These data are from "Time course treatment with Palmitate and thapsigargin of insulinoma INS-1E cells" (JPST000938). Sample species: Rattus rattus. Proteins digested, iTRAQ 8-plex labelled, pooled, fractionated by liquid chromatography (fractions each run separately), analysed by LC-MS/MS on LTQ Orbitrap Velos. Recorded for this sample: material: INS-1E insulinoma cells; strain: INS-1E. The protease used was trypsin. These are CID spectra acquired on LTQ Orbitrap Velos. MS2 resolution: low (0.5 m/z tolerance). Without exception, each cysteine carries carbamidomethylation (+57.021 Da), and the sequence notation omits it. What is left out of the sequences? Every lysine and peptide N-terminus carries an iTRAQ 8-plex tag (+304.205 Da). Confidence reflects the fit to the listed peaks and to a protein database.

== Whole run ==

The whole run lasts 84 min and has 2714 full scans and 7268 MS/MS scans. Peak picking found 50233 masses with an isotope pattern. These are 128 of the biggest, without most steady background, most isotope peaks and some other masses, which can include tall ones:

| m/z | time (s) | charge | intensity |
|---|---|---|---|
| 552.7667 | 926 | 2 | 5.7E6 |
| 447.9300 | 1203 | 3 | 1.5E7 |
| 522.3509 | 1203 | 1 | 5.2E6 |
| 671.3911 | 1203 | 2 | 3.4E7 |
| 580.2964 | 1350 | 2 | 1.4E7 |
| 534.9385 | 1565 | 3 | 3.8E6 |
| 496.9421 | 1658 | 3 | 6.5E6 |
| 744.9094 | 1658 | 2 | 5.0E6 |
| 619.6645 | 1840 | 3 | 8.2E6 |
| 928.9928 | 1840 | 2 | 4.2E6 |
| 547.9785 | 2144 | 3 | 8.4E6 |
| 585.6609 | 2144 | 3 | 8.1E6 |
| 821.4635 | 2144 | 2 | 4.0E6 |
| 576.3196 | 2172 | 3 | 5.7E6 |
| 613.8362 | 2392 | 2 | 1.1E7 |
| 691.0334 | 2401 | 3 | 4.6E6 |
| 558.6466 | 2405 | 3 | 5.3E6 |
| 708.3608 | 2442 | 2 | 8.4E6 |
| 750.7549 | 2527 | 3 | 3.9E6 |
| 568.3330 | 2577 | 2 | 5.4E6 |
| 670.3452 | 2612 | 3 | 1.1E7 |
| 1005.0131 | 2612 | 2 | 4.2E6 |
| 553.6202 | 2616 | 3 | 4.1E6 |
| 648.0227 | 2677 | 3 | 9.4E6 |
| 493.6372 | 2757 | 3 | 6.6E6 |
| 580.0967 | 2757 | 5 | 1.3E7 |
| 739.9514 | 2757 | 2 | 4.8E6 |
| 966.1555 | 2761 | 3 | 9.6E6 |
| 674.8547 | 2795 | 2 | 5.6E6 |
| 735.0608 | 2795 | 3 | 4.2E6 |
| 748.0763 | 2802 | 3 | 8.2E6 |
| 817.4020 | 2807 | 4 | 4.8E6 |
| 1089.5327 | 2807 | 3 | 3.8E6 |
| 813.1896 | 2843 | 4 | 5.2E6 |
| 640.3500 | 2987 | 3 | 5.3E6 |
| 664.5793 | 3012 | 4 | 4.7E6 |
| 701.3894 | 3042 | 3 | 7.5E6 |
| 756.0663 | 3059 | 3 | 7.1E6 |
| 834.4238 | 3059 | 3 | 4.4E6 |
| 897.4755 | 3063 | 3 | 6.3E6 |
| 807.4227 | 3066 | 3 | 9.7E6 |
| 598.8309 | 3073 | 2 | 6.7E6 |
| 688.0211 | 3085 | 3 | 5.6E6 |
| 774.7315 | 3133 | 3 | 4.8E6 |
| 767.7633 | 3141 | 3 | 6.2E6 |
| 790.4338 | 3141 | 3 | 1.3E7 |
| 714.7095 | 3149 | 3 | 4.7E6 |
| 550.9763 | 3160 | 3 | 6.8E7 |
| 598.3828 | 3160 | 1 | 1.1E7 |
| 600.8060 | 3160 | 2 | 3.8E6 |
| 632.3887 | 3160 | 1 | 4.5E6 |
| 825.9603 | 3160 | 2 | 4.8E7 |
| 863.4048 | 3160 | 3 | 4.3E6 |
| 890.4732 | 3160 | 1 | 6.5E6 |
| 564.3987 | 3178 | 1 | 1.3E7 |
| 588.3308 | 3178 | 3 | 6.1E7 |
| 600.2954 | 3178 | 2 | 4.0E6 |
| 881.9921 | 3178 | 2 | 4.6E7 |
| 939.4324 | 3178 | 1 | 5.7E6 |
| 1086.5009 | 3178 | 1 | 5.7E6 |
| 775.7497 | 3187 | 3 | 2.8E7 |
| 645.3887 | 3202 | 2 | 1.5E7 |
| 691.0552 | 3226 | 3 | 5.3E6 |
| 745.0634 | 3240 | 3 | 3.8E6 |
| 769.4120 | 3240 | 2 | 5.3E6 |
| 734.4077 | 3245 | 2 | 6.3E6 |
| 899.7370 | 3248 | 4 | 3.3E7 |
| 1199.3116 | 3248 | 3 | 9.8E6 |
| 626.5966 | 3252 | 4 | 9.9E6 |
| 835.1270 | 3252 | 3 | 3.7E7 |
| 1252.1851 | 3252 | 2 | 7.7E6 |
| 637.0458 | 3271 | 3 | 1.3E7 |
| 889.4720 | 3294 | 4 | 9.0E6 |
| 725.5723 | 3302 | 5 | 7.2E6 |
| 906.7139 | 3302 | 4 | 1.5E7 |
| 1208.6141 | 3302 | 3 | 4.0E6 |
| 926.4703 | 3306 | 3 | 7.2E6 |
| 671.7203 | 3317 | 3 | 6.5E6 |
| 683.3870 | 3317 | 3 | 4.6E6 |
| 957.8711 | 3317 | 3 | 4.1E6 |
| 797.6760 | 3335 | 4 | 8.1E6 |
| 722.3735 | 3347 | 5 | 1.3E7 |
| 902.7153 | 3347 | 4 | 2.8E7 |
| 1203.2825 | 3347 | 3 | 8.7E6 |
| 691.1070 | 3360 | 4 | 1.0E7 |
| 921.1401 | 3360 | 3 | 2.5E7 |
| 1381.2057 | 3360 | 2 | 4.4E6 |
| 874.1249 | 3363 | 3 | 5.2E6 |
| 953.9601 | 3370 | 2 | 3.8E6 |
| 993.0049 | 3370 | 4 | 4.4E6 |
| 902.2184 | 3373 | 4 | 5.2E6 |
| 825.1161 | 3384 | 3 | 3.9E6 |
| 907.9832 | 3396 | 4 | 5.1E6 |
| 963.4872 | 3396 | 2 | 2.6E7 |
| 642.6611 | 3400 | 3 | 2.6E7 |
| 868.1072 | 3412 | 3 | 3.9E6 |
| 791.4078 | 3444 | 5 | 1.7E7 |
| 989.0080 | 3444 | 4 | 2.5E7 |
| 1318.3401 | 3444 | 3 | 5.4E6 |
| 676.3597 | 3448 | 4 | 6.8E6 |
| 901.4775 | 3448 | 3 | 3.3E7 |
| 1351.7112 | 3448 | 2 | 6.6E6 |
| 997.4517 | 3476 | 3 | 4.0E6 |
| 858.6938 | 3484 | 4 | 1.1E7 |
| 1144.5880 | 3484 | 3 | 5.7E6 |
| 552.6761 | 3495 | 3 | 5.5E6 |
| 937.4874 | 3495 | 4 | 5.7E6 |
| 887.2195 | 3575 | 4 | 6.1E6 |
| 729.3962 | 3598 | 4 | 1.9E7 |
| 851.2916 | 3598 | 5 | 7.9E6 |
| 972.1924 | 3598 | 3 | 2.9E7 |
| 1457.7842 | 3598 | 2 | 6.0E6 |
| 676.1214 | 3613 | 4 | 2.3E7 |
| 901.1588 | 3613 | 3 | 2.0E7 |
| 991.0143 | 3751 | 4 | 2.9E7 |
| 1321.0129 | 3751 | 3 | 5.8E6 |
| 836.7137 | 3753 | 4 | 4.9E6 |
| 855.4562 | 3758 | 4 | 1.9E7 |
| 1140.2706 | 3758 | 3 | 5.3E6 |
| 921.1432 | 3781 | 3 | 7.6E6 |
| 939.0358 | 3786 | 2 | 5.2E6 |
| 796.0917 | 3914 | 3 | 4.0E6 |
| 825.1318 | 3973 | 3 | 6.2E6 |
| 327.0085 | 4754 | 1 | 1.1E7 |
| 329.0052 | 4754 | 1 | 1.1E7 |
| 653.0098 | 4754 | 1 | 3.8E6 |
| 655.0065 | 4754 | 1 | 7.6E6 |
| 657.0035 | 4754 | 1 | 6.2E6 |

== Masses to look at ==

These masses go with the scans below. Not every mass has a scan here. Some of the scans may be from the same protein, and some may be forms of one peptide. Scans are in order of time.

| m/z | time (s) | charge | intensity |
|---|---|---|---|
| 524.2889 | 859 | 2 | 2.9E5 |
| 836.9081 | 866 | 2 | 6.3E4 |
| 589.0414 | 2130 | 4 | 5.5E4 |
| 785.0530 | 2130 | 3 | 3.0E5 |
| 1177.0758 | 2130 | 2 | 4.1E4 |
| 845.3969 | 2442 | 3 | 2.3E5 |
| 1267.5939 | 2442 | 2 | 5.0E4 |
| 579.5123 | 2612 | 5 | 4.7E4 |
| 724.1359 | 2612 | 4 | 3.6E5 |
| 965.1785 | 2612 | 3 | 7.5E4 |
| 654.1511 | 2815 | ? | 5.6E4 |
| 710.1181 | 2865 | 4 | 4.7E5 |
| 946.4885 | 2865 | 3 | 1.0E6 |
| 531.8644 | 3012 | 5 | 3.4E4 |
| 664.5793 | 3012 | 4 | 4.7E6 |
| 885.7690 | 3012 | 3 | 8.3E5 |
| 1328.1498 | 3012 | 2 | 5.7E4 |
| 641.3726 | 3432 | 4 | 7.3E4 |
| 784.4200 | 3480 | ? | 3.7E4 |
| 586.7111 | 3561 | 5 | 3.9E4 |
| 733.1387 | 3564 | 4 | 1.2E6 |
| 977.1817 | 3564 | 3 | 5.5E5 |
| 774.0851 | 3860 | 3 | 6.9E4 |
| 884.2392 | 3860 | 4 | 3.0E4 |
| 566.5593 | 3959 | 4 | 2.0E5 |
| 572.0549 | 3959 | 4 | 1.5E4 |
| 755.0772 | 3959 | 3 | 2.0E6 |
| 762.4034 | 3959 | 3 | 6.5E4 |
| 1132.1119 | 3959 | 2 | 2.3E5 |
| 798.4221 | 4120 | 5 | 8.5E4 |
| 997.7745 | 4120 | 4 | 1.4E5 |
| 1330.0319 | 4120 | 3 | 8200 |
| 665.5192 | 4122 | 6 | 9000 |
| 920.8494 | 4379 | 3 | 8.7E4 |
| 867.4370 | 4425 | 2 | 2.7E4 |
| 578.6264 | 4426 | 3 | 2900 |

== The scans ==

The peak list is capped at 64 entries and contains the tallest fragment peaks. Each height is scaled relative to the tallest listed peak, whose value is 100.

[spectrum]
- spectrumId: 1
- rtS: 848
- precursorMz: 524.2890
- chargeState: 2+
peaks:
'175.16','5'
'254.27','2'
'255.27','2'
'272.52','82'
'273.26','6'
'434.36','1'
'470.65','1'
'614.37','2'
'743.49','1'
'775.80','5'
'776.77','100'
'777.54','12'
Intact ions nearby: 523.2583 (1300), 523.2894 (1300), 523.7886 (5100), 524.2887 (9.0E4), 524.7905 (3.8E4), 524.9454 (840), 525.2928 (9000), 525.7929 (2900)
Ranked matches: no confident match

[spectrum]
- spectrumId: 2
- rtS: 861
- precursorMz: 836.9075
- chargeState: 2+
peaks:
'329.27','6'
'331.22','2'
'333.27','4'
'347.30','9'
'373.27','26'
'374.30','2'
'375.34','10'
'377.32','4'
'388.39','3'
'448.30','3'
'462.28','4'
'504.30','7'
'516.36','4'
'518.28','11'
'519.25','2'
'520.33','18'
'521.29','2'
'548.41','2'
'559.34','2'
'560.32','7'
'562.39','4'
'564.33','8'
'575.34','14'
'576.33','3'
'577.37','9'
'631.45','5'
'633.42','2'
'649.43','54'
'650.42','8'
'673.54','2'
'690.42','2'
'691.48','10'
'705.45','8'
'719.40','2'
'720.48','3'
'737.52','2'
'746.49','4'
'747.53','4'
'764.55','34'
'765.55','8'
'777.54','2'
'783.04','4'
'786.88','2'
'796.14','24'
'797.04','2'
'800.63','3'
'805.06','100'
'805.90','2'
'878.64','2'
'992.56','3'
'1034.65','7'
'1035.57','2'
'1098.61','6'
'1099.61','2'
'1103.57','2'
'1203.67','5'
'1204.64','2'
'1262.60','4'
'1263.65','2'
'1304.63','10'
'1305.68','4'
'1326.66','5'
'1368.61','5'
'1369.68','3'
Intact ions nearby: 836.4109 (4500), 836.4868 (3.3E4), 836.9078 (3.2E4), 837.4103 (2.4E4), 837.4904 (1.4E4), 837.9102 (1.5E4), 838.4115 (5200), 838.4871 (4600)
Ranked matches:
  TM(+15.99)QNTSDLDTAR, 90%
From: Junction plakoglobin (Jup, Q6P0K8, Rattus norvegicus)
Ions assigned: 575.34 = y5, 347.30 = y3, 1098.61 = b7, 329.27 = y3-18, 1326.66 = b9, 462.28 = y4, 576.33 = y5 isotope, 992.56 = y9, 690.42 = y6, 1099.61 = b7 isotope, 1103.57 = y10-17

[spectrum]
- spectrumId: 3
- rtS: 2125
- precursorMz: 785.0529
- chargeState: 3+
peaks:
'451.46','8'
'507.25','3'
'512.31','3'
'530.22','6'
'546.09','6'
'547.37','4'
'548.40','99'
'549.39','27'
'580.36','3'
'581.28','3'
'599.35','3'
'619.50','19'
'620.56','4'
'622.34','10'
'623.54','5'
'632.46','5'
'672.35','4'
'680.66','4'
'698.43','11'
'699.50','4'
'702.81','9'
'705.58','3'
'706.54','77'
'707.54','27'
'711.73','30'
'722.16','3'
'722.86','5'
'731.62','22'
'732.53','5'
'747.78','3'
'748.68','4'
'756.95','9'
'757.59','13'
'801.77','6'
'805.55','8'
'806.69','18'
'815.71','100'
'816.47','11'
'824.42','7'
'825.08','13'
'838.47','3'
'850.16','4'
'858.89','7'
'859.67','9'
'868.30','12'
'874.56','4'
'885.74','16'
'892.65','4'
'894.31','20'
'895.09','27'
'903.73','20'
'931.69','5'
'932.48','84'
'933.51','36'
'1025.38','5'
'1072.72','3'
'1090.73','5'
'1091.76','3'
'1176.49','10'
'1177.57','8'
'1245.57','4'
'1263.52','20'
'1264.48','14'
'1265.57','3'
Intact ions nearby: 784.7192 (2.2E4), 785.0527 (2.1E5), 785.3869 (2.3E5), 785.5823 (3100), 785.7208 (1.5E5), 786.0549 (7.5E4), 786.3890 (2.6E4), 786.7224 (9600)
Ranked matches:
  SDDYM(+15.99)PM(+15.99)SPTSVSAPK, 99%
From: Insulin receptor substrate 2 (Irs2, F1MAL5, Rattus norvegicus)
Ions assigned: 815.71 = b12-18^2+, 548.40 = y2, 932.48 = b5, 706.54 = y4, 933.51 = b5 isotope, 711.73 = y11^2+, 707.54 = y4 isotope, 549.39 = y2 isotope, 731.62 = b10^2+, 903.73 = b14^2+, 1263.52 = b8, 619.50 = y3, 1264.48 = b8 isotope, 868.30 = b13^2+, 1176.49 = b7, 622.34 = b3, 805.55 = y5, 1177.57 = b7 isotope, 451.46 = y1, 824.42 = b12^2+, 858.89 = b13-18^2+, 546.09 = y8^2+, 632.46 = b8^2+, 1090.73 = y8, 623.54 = b3 isotope, 892.65 = y6, 874.56 = y6-18, 620.56 = y3 isotope, 1245.57 = b8-18, 507.25 = b2, 1091.76 = y8 isotope

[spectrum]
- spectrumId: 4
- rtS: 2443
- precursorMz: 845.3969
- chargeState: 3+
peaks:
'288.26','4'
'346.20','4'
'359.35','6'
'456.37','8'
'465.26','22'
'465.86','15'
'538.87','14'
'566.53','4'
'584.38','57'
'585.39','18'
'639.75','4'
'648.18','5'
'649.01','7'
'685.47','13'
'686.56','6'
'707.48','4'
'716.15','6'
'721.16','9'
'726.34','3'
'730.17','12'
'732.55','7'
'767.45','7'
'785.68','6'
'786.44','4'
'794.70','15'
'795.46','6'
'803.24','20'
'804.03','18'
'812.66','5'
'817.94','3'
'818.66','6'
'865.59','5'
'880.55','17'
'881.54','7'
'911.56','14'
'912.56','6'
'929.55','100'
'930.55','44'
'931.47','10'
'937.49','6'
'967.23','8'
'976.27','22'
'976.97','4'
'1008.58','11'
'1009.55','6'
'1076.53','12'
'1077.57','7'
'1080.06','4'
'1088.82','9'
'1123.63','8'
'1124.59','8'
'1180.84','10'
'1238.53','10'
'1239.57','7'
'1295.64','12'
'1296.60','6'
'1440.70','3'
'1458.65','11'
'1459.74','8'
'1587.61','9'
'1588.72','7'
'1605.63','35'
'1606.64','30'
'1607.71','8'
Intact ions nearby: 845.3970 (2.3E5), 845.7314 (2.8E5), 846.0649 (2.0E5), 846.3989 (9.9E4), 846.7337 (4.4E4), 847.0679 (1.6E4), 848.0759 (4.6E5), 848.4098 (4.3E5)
Ranked matches:
  SSSSNLGADDGYM(+15.99)PM(+15.99)TPGAALR, 99%
From: Insulin receptor substrate 2 (Irs2, F1MAL5, Rattus norvegicus)
Ions assigned: 929.55 = y9, 584.38 = y6, 930.55 = y9 isotope, 1605.63 = b13, 1606.64 = b13 isotope, 976.27 = b16^2+ or y19-18^2+, 465.26 = y9^2+, 803.24 = b13^2+, 585.39 = y6 isotope, 880.55 = b6, 911.56 = y9-18, 538.87 = y10^2+, 685.47 = y7, 1295.64 = b11, 730.17 = b12^2+, 1076.53 = y10, 1458.65 = b12, 1008.58 = b8, 1238.53 = b10, 1180.84 = b21^2+, 1088.82 = b19^2+, 1123.63 = b9, 967.23 = b16-18^2+, 1459.74 = b12 isotope, 649.01 = y12^2+, 767.45 = b5, 1077.57 = y10 isotope, 881.54 = b6 isotope, 686.56 = y7 isotope, 937.49 = b7, 1009.55 = b8 isotope, 359.35 = y3, 288.26 = y2, 1440.70 = b12-18

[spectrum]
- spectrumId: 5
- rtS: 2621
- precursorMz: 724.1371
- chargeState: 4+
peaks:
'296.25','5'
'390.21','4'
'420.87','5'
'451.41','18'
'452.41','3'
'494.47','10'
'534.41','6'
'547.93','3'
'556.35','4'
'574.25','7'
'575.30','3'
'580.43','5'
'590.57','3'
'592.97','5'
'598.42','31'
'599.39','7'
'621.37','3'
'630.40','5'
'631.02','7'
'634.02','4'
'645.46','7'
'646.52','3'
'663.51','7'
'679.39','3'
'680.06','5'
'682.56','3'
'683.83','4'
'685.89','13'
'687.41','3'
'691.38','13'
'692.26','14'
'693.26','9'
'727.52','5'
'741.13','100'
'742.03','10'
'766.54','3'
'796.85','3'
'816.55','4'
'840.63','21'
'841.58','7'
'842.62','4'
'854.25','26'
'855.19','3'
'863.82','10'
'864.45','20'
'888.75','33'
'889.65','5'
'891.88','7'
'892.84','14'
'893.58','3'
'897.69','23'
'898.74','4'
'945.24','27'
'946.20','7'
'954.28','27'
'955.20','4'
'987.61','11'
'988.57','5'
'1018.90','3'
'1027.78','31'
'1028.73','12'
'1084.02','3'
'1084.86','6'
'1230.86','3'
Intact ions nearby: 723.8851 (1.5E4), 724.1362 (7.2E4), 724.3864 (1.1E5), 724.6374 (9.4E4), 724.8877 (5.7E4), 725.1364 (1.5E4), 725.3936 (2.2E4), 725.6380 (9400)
Ranked matches:
  KEVEGDDVPESIM(+15.99)LEM(+15.99)K, 99%
From: Heterogeneous nuclear ribonucleoprotein U-like 2 (Hnrnpul2, D4ABT8, Rattus norvegicus)
Ions assigned: 741.13 = b8^2+, 888.75 = b11-18^2+, 598.42 = y2, 1027.78 = b13^2+, 954.28 = b12^2+, 945.24 = b12-18^2+, 854.25 = b10^2+, 897.69 = b11^2+, 840.63 = y4, 451.41 = y1, 691.38 = b7^2+, 987.61 = y5, 494.47 = y5^2+, 841.58 = y4 isotope, 599.39 = y2 isotope, 727.52 = y3, 988.57 = y5 isotope, 580.43 = y2-18, 452.41 = y1 isotope

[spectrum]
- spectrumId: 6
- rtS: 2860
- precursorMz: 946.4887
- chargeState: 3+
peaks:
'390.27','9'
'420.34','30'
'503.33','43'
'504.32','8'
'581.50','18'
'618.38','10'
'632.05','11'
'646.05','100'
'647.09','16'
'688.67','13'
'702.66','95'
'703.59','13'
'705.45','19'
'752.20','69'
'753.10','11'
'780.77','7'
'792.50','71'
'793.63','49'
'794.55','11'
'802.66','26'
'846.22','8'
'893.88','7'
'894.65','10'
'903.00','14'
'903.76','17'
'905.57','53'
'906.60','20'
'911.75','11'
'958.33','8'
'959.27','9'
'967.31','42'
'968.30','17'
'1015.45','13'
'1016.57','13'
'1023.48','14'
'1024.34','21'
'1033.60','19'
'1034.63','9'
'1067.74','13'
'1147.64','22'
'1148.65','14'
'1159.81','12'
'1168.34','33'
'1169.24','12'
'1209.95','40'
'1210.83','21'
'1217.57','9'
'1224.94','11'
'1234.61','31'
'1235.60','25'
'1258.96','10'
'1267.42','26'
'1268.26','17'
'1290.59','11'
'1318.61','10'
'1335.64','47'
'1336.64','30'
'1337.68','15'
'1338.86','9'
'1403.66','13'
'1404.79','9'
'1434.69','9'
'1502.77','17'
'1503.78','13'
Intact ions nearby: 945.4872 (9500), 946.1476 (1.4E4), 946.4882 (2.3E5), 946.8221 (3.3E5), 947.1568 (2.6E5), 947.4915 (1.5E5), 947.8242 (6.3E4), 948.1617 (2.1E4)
Ranked matches:
  DLNRTQEELVTSNQLSSDLSQR, 99%
From: Golgin subfamily A member 1 (Golga1, A6JEW1, Rattus norvegicus)
Ions assigned: 646.05 = b8^2+, 702.66 = b9^2+, 792.50 = y7, 752.20 = b10^2+, 905.57 = y8, 1335.64 = y12, 503.33 = y4, 967.31 = b14^2+, 1209.95 = y21^2+, 1168.34 = b18^2+, 1234.61 = y11, 1336.64 = y12 isotope, 420.34 = b1, 802.66 = b11^2+, 1235.60 = y11 isotope, 1147.64 = y10, 906.60 = y8 isotope, 705.45 = y6, 1033.60 = y9, 581.50 = b7^2+, 903.76 = y16^2+, 1502.77 = b10, 1023.48 = b15^2+, 1148.65 = y10 isotope, 903.00 = b13^2+, 1503.78 = b10 isotope, 1224.94 = b19^2+, 1290.59 = b8, 618.38 = y5, 1434.69 = y13, 1034.63 = y9 isotope, 390.27 = y3, 504.32 = y4 isotope, 846.22 = b12^2+, 893.88 = b13-18^2+

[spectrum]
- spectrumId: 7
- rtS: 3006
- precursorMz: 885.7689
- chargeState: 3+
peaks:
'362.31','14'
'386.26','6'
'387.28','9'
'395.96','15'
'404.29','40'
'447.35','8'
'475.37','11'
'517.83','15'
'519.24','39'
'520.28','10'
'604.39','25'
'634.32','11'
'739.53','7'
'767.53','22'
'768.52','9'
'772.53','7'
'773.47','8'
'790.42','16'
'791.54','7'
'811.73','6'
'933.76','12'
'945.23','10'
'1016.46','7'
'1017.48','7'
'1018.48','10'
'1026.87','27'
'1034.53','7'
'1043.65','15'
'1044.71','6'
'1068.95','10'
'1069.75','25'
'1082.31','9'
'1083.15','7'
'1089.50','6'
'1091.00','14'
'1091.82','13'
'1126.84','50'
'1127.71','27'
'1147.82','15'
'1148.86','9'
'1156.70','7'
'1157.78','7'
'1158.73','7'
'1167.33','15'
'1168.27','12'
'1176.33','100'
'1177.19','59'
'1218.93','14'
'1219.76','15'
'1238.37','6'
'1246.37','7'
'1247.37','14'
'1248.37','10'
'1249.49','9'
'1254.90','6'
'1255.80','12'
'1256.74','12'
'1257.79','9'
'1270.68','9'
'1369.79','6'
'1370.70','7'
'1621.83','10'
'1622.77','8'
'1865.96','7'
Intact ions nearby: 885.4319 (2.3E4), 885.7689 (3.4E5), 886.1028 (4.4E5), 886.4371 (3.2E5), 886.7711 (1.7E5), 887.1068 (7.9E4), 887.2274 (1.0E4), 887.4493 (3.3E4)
Ranked matches:
  GLEYLYLNVHDEDRDDQTR, 99%
From: Cytoplasmic dynein 1 light intermediate chain 1 (Dync1li1, Q9QXU8, Rattus norvegicus)
Ions assigned: 1126.84 = b16^2+, 404.29 = y3, 519.24 = y4, 1026.87 = y16^2+, 604.39 = b3, 767.53 = b4, 790.42 = y6, 1043.65 = b6, 1147.82 = y18^2+, 395.96 = y6^2+, 517.83 = y8^2+, 1091.00 = y17^2+, 362.31 = b1, 933.76 = b13^2+, 634.32 = y5, 475.37 = b2, 945.23 = y15^2+, 1068.95 = b15^2+, 1621.83 = b11, 520.28 = y4 isotope, 387.28 = y3-17, 1270.68 = b8, 768.52 = b4 isotope, 1622.77 = b11 isotope, 773.47 = y6-17, 447.35 = a2, 1156.70 = b7, 1865.96 = b13, 791.54 = y6 isotope, 1016.46 = y8-18, 1034.53 = y8, 739.53 = a4, 772.53 = y6-18, 811.73 = b11^2+, 386.26 = y3-18, 1369.79 = b9, 1044.71 = b6 isotope

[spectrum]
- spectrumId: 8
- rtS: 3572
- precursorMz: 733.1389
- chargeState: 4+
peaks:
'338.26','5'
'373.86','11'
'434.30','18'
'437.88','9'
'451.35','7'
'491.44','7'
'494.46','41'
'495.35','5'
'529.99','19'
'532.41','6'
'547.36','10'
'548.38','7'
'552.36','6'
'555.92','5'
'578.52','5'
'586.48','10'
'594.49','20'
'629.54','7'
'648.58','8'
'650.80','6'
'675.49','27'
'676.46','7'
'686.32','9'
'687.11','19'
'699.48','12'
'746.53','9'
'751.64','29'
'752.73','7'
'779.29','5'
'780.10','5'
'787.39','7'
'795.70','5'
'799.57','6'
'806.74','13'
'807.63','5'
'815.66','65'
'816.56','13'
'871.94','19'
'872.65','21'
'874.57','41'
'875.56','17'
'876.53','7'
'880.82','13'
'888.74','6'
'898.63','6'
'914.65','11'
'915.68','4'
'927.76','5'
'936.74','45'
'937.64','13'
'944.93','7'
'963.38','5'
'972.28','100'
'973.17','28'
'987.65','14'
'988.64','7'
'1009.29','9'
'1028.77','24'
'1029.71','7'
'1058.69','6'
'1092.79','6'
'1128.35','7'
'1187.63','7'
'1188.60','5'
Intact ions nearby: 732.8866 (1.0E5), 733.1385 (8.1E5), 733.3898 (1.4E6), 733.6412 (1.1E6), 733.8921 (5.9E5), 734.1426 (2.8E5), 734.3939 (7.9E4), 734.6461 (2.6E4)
Ranked matches:
  ELQAQIAELQEDFESEKASR, 99%
From: Myosin-10 (Myh10, Q9JLT0, Rattus norvegicus)
Ions assigned: 972.28 = y14^2+, 815.66 = y11^2+, 936.74 = y13^2+, 494.46 = b6^2+, 874.57 = b5, 751.64 = y10^2+, 675.49 = b3, 1028.77 = y15^2+, 594.49 = b8^2+, 871.94 = y12^2+, 687.11 = y9^2+, 529.99 = b7^2+, 434.30 = b1, 875.56 = b5 isotope, 987.65 = b6, 373.86 = b4^2+, 547.36 = b2, 746.53 = b4, 437.88 = b5^2+, 686.32 = y15^3+, 648.58 = y14^3+, 491.44 = y6^2+, 1128.35 = y17^2+, 676.46 = b3 isotope, 1187.63 = b8, 629.54 = y8^2+, 988.64 = b6 isotope, 1058.69 = b7, 1188.60 = b8 isotope, 555.92 = y7^2+

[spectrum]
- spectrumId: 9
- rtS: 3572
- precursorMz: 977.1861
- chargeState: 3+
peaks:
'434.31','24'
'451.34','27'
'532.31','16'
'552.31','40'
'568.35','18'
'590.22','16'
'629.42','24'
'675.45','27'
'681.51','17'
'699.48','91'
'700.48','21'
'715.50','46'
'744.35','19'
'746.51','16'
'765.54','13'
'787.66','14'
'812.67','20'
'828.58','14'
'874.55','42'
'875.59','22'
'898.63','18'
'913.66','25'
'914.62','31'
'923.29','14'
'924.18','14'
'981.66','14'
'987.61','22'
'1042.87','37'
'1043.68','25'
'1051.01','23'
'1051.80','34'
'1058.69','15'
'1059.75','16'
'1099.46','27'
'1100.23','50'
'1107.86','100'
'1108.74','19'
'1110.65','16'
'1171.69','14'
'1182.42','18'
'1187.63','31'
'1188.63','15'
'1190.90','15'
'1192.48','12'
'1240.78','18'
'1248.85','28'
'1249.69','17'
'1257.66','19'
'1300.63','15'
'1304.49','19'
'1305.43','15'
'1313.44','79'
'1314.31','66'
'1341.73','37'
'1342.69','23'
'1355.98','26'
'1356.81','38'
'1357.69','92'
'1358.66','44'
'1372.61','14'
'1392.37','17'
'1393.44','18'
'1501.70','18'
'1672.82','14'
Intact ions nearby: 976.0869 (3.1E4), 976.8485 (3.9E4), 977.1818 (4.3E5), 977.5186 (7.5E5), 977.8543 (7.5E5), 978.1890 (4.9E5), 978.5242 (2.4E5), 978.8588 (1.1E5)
The same neutral mass as scan 8, at another charge and at about the same time. Recurring here: that scan's b1, b3, b4, b5, b6, b7, b8 and y8^2+.
Ranked matches:
  ELQAQIAELQEDFESEKASR, 99%
From: Myosin-10 (Myh10, Q9JLT0, Rattus norvegicus)
Ions assigned: 874.55 = b5, 1187.63 = b8, 1248.85 = y19^2+, 675.45 = b3, 434.31 = b1, 629.42 = y8^2+, 875.59 = b5 isotope, 987.61 = b6, 1257.66 = y8, 1501.70 = y10, 1110.65 = y7, 746.51 = b4, 1188.63 = b8 isotope, 1058.69 = b7, 1300.63 = b9, 1372.61 = y9, 981.66 = y6, 1672.82 = b12, 765.54 = y4, 1192.48 = y18^2+

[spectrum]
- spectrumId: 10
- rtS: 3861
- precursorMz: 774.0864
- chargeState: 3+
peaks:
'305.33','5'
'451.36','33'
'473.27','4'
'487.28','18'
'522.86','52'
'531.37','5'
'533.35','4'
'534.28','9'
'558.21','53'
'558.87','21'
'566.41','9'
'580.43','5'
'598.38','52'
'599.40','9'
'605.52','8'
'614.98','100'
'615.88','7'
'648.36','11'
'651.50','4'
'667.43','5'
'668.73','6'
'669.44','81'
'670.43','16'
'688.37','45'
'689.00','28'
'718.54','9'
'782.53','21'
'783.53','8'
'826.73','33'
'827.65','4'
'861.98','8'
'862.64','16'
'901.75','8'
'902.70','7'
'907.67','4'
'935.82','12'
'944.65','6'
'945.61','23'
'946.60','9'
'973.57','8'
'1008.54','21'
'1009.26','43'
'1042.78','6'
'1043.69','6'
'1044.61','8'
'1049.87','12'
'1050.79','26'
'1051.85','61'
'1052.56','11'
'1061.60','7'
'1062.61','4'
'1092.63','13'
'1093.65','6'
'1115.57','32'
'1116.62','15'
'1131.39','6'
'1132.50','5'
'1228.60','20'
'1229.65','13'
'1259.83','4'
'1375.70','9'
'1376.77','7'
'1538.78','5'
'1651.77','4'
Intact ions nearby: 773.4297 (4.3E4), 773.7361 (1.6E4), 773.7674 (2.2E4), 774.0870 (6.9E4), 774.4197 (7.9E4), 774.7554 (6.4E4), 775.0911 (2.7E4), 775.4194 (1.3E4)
Ranked matches:
  NNDPLDAAIFYLAM(+15.99)K, 99%
From: DmX-like protein 1 (Dmxl1, A0A8I5ZU67, Rattus norvegicus)
Ions assigned: 614.98 = b9^2+, 669.44 = y3, 558.21 = b8^2+, 522.86 = b7^2+, 598.38 = y2, 688.37 = b10^2+, 451.36 = y1, 826.73 = b12^2+, 1115.57 = b8, 945.61 = y5, 782.53 = y4, 1228.60 = b9, 487.28 = b6^2+, 670.43 = y3 isotope, 1116.62 = b8 isotope, 1092.63 = y6, 1229.65 = b9 isotope, 935.82 = b14^2+, 648.36 = b3, 599.40 = y2 isotope, 946.60 = y5 isotope, 1375.70 = b10, 973.57 = b6, 1044.61 = b7, 783.53 = y4 isotope, 861.98 = b13^2+, 1376.77 = b10 isotope, 1093.65 = y6 isotope, 580.43 = y2-18, 1538.78 = b11, 473.27 = y5^2+, 533.35 = b2, 651.50 = y3-18, 1651.77 = b12, 1259.83 = y8-17

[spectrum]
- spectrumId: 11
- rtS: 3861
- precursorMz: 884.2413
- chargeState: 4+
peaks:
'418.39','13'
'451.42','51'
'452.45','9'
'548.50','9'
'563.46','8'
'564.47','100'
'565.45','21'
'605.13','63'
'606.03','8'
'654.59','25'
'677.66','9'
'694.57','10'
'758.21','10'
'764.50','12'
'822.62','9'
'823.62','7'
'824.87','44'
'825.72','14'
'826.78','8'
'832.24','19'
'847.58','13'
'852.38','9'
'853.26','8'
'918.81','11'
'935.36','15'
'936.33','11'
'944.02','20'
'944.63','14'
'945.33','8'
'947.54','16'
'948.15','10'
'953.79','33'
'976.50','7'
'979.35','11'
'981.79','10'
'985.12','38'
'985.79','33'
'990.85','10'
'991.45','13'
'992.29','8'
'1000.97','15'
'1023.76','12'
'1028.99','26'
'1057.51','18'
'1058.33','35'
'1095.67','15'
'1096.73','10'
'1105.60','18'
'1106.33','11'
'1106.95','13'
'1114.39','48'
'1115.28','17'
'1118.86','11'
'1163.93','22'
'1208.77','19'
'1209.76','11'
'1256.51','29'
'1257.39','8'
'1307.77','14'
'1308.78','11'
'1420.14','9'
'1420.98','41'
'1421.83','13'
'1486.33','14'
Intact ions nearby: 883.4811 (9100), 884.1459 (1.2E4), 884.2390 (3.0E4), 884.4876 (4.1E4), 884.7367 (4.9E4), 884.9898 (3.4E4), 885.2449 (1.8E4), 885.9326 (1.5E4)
Ranked matches:
  IYLTADNLVLNLQDESFTRGSDSLIK, 90%
From: Prohibitin-2 (Phb2, Q5XIH7, Rattus norvegicus)
Ions assigned: 564.47 = y2, 605.13 = b8^2+, 451.42 = y1, 1114.39 = y17^2+, 1420.98 = y23^2+ or b10, 1256.51 = b19^2+, 1163.93 = y18^2+, 565.45 = y2 isotope, 944.02 = y14^2+, 1208.77 = b8, 1057.51 = y16^2+, 1095.67 = b7, 1307.77 = b9, 418.39 = b1, 1023.76 = y7, 764.50 = y4, 1308.78 = b9 isotope, 1118.86 = b17-18^2+, 1209.76 = b8 isotope, 694.57 = b3, 1096.73 = b7 isotope, 758.21 = y11^2+, 822.62 = y12^2+, 677.66 = y3, 452.45 = y1 isotope, 563.46 = b2-18

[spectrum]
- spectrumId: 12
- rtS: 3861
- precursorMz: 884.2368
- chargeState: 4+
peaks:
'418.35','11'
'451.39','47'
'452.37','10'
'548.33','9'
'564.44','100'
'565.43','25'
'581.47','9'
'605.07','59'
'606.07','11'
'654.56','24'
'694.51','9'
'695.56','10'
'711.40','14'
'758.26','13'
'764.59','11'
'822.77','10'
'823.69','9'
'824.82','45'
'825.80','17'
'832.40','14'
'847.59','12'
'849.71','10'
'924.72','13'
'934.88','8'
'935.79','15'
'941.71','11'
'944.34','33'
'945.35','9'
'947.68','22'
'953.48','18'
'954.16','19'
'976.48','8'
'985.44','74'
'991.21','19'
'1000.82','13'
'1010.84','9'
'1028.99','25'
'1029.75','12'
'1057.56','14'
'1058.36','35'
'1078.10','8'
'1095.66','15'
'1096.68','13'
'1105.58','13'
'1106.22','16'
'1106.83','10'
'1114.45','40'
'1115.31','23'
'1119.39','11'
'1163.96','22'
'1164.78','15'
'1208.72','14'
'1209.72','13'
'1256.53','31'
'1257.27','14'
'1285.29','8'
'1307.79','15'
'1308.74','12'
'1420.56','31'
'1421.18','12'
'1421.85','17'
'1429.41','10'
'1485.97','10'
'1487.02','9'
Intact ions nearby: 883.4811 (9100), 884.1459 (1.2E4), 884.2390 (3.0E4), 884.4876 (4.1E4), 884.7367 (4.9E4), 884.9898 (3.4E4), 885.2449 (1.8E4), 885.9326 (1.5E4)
Same precursor as scan 11 and at about the same time. The peaks in common include that scan's b19^2+, y1, y2, y4, y14^2+, y16^2+, y17^2+ and y18^2+.
Ranked matches:
  IYLTADNLVLNLQDESFTRGSDSLIK, 99%
From: Prohibitin-2 (Phb2, Q5XIH7, Rattus norvegicus)
Ions assigned: 564.44 = y2, 985.44 = y24^3+, 605.07 = b8^2+, 451.39 = y1, 1114.45 = y17^2+, 944.34 = y14^2+, 1256.53 = b19^2+, 1420.56 = y23^2+ or b23-18^2+, 565.43 = y2 isotope, 1163.96 = y18^2+, 1095.66 = b7, 1307.79 = b9, 1208.72 = b8, 1057.56 = y16^2+, 1096.68 = b7 isotope, 1000.82 = y15^2+, 1209.72 = b8 isotope, 1308.74 = b9 isotope, 764.59 = y4, 418.35 = b1, 452.37 = y1 isotope, 1485.97 = b24^2+, 1429.41 = b23^2+, 694.51 = b3, 1010.84 = b15^2+, 581.47 = b2

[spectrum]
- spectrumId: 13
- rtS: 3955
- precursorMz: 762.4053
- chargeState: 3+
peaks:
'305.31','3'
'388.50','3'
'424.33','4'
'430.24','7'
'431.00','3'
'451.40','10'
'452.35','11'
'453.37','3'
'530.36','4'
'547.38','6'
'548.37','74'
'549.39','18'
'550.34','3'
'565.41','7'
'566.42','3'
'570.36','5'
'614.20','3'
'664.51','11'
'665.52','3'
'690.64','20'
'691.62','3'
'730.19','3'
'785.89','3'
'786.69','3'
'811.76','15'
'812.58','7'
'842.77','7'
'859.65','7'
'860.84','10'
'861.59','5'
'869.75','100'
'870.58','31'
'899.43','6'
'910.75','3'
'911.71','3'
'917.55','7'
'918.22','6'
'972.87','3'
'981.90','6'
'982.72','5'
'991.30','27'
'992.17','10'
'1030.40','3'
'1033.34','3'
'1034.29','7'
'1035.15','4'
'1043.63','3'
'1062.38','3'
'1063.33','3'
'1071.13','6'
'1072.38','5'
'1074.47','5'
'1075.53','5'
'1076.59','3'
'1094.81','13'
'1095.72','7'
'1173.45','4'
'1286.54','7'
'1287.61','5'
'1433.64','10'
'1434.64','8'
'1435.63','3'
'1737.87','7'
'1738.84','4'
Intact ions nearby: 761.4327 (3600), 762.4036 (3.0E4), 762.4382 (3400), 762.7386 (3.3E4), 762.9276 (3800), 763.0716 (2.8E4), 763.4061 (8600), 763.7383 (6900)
Ranked matches:
  FLVFVANFDENDPK + a sodium ion in place of a proton (+21.982 Da) (site open), 90%
From: Rab GDP dissociation inhibitor alpha (Gdi1, P50398, Rattus norvegicus)
Ions assigned: 869.75 = b12^2+, 548.37 = y2 or b7^2+, 690.64 = b9^2+, 452.35 = b1, 664.51 = b3, 860.84 = y12^2+ or b12-18^2+, 451.40 = y1, 1095.72 = b7, 565.41 = b2, 1737.87 = b12, 917.55 = y13^2+, 547.38 = b2-18, 1738.84 = b12 isotope, 530.36 = y2-18, 424.33 = a1, 665.52 = b3 isotope, 910.75 = b5, 566.42 = b2 isotope, 453.37 = b1 isotope, 1043.63 = y6

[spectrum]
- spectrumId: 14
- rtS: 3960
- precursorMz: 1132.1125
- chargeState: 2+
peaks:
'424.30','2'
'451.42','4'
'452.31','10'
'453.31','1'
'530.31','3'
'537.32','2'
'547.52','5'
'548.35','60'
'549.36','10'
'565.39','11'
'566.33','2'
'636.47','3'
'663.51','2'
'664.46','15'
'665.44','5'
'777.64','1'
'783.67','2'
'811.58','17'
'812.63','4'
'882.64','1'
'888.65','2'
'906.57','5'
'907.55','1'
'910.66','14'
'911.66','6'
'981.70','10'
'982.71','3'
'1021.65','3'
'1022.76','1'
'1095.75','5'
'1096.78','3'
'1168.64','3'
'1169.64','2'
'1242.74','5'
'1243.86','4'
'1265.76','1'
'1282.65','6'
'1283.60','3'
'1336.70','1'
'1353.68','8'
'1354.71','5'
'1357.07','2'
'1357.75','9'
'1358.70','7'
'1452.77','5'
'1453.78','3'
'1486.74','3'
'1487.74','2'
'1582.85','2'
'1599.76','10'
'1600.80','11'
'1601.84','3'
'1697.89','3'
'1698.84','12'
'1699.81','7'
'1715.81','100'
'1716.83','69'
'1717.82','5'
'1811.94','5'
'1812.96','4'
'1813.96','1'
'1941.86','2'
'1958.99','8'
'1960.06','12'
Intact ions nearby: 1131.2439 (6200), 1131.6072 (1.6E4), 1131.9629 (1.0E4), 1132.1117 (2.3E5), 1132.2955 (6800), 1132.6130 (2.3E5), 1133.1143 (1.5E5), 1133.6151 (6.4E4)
Relative to scan 13, the neutral mass is about 21.98 Da lighter. Shared peaks include scan 13's b1, b2, b3, b5, b7 and y1. Shifted by that mass: that scan's b12 to 1715.81, y6 to 1021.65.
Ranked matches:
  FLVFVANFDENDPK, 99%
From: Rab GDP dissociation inhibitor alpha (Gdi1, P50398, Rattus norvegicus)
Ions assigned: 1715.81 = b12, 1716.83 = b12 isotope, 548.35 = y2, 811.58 = b4, 664.46 = b3, 910.66 = b5, 1698.84 = y12, 1600.80 = b11, 565.39 = b2, 549.36 = y2 isotope, 452.31 = b1, 981.70 = b6, 1599.76 = y11, 1357.75 = b9, 1353.68 = y9, 1358.70 = b9 isotope, 1699.81 = y12 isotope, 1282.65 = y8, 911.66 = b5 isotope, 1095.75 = b7, 1242.74 = b8, 1811.94 = y13, 547.52 = b2-18, 1354.71 = y9 isotope, 1452.77 = y10, 665.44 = b3 isotope, 812.63 = b4 isotope, 451.42 = y1, 1243.86 = b8 isotope, 1812.96 = b13, 982.71 = b6 isotope, 530.31 = y2-18, 1096.78 = b7 isotope, 1601.84 = b11 isotope, 1021.65 = y6, 1168.64 = y7, 1697.89 = b12-18, 1453.78 = y10 isotope, 636.47 = a3, 1283.60 = y8 isotope, 1486.74 = b10, 566.33 = b2 isotope, 783.67 = a4, 424.30 = a1, 1487.74 = b10 isotope, 663.51 = y3, 1169.64 = y7 isotope, 1022.76 = y6 isotope, 453.31 = b1 isotope, 1813.96 = b13 isotope, 882.64 = a5, 1336.70 = y9-17

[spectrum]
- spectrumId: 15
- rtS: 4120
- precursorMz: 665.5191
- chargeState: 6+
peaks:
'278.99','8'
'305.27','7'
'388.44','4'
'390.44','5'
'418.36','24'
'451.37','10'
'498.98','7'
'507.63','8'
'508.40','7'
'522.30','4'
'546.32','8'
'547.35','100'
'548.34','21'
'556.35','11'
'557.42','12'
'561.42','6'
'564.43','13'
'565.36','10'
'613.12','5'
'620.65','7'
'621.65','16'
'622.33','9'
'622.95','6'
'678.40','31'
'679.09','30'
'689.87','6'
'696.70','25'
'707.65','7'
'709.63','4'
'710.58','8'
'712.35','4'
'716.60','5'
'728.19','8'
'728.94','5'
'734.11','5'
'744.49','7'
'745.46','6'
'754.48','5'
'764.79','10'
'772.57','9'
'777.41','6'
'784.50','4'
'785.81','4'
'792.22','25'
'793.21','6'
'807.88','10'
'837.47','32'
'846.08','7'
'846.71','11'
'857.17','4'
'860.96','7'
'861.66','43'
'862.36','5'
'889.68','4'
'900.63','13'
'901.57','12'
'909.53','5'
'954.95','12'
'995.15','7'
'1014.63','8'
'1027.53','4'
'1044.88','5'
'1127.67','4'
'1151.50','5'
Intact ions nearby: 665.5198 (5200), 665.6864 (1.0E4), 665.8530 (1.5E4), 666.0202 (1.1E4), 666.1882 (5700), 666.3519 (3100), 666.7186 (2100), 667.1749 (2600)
Ranked matches:
  IEPPDTGLYYDEYLKQVIEVLETDPHFR, 99%
From: Nucleobindin-2 (Nucb2, Q9JI85, Rattus norvegicus)
Ions assigned: 547.35 = b2, 678.40 = y11^2+, 792.22 = y13^2+, 418.36 = b1, 548.34 = b2 isotope, 564.43 = b8^2+, 557.42 = y9^2+, 556.35 = y4, 807.88 = y17^3+, 451.37 = y7^2+, 764.79 = y16^3+, 772.57 = y6, 728.19 = y12^2+, 305.27 = y2-17, 754.48 = y6-18, 390.44 = a1, 1127.67 = b8

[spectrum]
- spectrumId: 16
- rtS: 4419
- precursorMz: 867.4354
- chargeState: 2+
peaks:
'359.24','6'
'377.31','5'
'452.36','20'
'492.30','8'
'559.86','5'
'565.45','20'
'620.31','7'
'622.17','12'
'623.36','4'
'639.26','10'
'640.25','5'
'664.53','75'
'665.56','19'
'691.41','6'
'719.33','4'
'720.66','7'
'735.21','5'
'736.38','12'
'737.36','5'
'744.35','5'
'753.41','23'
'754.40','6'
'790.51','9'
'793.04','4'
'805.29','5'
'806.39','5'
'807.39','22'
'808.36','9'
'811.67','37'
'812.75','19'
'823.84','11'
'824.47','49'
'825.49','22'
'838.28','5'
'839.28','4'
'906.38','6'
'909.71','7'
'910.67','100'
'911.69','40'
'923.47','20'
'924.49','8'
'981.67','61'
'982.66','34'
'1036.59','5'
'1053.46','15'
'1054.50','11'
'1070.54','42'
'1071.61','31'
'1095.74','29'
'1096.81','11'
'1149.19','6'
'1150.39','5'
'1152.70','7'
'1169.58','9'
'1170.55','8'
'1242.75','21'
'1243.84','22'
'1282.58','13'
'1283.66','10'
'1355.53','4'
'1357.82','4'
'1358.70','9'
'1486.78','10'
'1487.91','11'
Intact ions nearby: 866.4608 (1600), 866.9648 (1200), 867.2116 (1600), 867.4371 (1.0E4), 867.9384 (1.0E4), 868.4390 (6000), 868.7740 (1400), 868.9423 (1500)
Relative to scan 14, this peptide measures about 529.35 Da lighter. The peaks in common include scan 14's b3, b4, b5, b6, b7, b8, b9 and b10. Shifted by that mass: that scan's y6 to 492.30 (y4 here), y7 to 639.26 (y5 here), y8 to 753.41 (y6 here), y9 to 824.47 (y7 here), y10 to 923.47 (y8 here).
Ranked matches:
  FLVFVANFDEND, 99%
From: Rab GDP dissociation inhibitor alpha (Gdi1, P50398, Rattus norvegicus)
Ions assigned: 910.67 = b5, 664.53 = b3, 981.67 = b6, 824.47 = y7, 1070.54 = y9, 911.69 = b5 isotope, 811.67 = b4, 982.66 = b6 isotope, 1071.61 = y9 isotope, 1095.74 = b7, 753.41 = y6, 807.39 = y7-17, 825.49 = y7 isotope, 1242.75 = b8, 923.47 = y8, 565.45 = b2, 452.36 = b1, 665.56 = b3 isotope, 812.75 = b4 isotope, 1053.46 = y9-17, 1282.58 = y11, 736.38 = y6-17, 1096.81 = b7 isotope, 1487.91 = b10 isotope, 1054.50 = y9-17 isotope, 1486.78 = b10, 1283.66 = y11 isotope, 639.26 = y5, 1169.58 = y10, 808.36 = y7-17 isotope, 1170.55 = y10 isotope, 492.30 = y4, 924.49 = y8 isotope, 1152.70 = y10-17, 754.40 = y6 isotope, 359.24 = y3-18, 906.38 = y8-17, 640.25 = y5 isotope, 737.36 = y6-17 isotope, 377.31 = y3, 1357.82 = b9

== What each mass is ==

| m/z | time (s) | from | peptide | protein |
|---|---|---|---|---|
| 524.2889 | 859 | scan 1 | unassigned | - |
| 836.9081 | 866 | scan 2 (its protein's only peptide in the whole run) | TM(+15.99)QNTSDLDTAR | Jup (rests on one peptide) |
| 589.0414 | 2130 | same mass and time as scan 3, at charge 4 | SDDYM(+15.99)PM(+15.99)SPTSVSAPK | Irs2 |
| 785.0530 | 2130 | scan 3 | SDDYM(+15.99)PM(+15.99)SPTSVSAPK | Irs2 |
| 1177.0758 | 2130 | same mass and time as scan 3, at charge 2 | SDDYM(+15.99)PM(+15.99)SPTSVSAPK | Irs2 |
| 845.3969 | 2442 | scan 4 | SSSSNLGADDGYM(+15.99)PM(+15.99)TPGAALR | Irs2 |
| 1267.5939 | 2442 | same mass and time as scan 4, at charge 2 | SSSSNLGADDGYM(+15.99)PM(+15.99)TPGAALR | Irs2 |
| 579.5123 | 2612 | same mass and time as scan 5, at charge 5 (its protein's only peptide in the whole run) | KEVEGDDVPESIM(+15.99)LEM(+15.99)K | Hnrnpul2 (rests on one peptide) |
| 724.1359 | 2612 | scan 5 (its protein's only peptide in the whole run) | KEVEGDDVPESIM(+15.99)LEM(+15.99)K | Hnrnpul2 (rests on one peptide) |
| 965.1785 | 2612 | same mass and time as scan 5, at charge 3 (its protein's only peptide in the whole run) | KEVEGDDVPESIM(+15.99)LEM(+15.99)K | Hnrnpul2 (rests on one peptide) |
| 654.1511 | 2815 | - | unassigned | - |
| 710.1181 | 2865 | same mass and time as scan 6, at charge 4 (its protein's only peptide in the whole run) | DLNRTQEELVTSNQLSSDLSQR | Golga1 (rests on one peptide) |
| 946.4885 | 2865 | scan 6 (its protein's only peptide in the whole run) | DLNRTQEELVTSNQLSSDLSQR | Golga1 (rests on one peptide) |
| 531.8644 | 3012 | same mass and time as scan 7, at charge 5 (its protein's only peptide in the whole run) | GLEYLYLNVHDEDRDDQTR | Dync1li1 (rests on one peptide) |
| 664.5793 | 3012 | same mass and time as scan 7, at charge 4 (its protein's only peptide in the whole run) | GLEYLYLNVHDEDRDDQTR | Dync1li1 (rests on one peptide) |
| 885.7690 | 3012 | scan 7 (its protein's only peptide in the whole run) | GLEYLYLNVHDEDRDDQTR | Dync1li1 (rests on one peptide) |
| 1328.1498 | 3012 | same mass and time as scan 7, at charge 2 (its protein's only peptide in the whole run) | GLEYLYLNVHDEDRDDQTR | Dync1li1 (rests on one peptide) |
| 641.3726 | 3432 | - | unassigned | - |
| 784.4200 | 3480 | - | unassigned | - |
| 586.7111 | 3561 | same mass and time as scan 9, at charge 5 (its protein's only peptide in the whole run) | ELQAQIAELQEDFESEKASR | Myh10 (rests on one peptide) |
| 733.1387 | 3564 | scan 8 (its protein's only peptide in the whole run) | ELQAQIAELQEDFESEKASR | Myh10 (rests on one peptide) |
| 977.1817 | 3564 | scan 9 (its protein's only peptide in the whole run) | ELQAQIAELQEDFESEKASR | Myh10 (rests on one peptide) |
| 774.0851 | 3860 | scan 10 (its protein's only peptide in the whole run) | NNDPLDAAIFYLAM(+15.99)K | Dmxl1 (rests on one peptide) |
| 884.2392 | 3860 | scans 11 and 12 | IYLTADNLVLNLQDESFTRGSDSLIK | Phb2 |
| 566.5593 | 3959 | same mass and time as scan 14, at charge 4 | FLVFVANFDENDPK | Gdi1 |
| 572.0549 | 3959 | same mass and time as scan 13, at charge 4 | FLVFVANFDENDPK and a sodium ion in place of a proton (+21.982 Da), position not fixed by the fragments | Gdi1 |
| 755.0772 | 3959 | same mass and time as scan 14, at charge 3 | FLVFVANFDENDPK | Gdi1 |
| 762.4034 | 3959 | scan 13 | FLVFVANFDENDPK and a sodium ion in place of a proton (+21.982 Da), position not fixed by the fragments | Gdi1 |
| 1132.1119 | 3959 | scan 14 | FLVFVANFDENDPK | Gdi1 |
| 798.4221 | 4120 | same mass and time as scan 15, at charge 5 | IEPPDTGLYYDEYLKQVIEVLETDPHFR | Nucb2 |
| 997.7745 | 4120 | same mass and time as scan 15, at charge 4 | IEPPDTGLYYDEYLKQVIEVLETDPHFR | Nucb2 |
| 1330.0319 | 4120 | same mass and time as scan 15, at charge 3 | IEPPDTGLYYDEYLKQVIEVLETDPHFR | Nucb2 |
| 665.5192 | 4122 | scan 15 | IEPPDTGLYYDEYLKQVIEVLETDPHFR | Nucb2 |
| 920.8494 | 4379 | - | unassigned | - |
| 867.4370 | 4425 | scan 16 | FLVFVANFDEND | Gdi1 |
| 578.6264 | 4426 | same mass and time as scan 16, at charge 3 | FLVFVANFDEND | Gdi1 |

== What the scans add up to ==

- Scans 3 and 4: 2 peptides of Insulin receptor substrate 2 (Irs2, F1MAL5, Rattus norvegicus). These scans cover residues 639-660 and 669-684 of its 1327 residues.
- Scans 13, 14 and 16: 2 peptides of Rab GDP dissociation inhibitor alpha (Gdi1, P50398, Rattus norvegicus). These scans cover residues 143-156 of its 447 residues.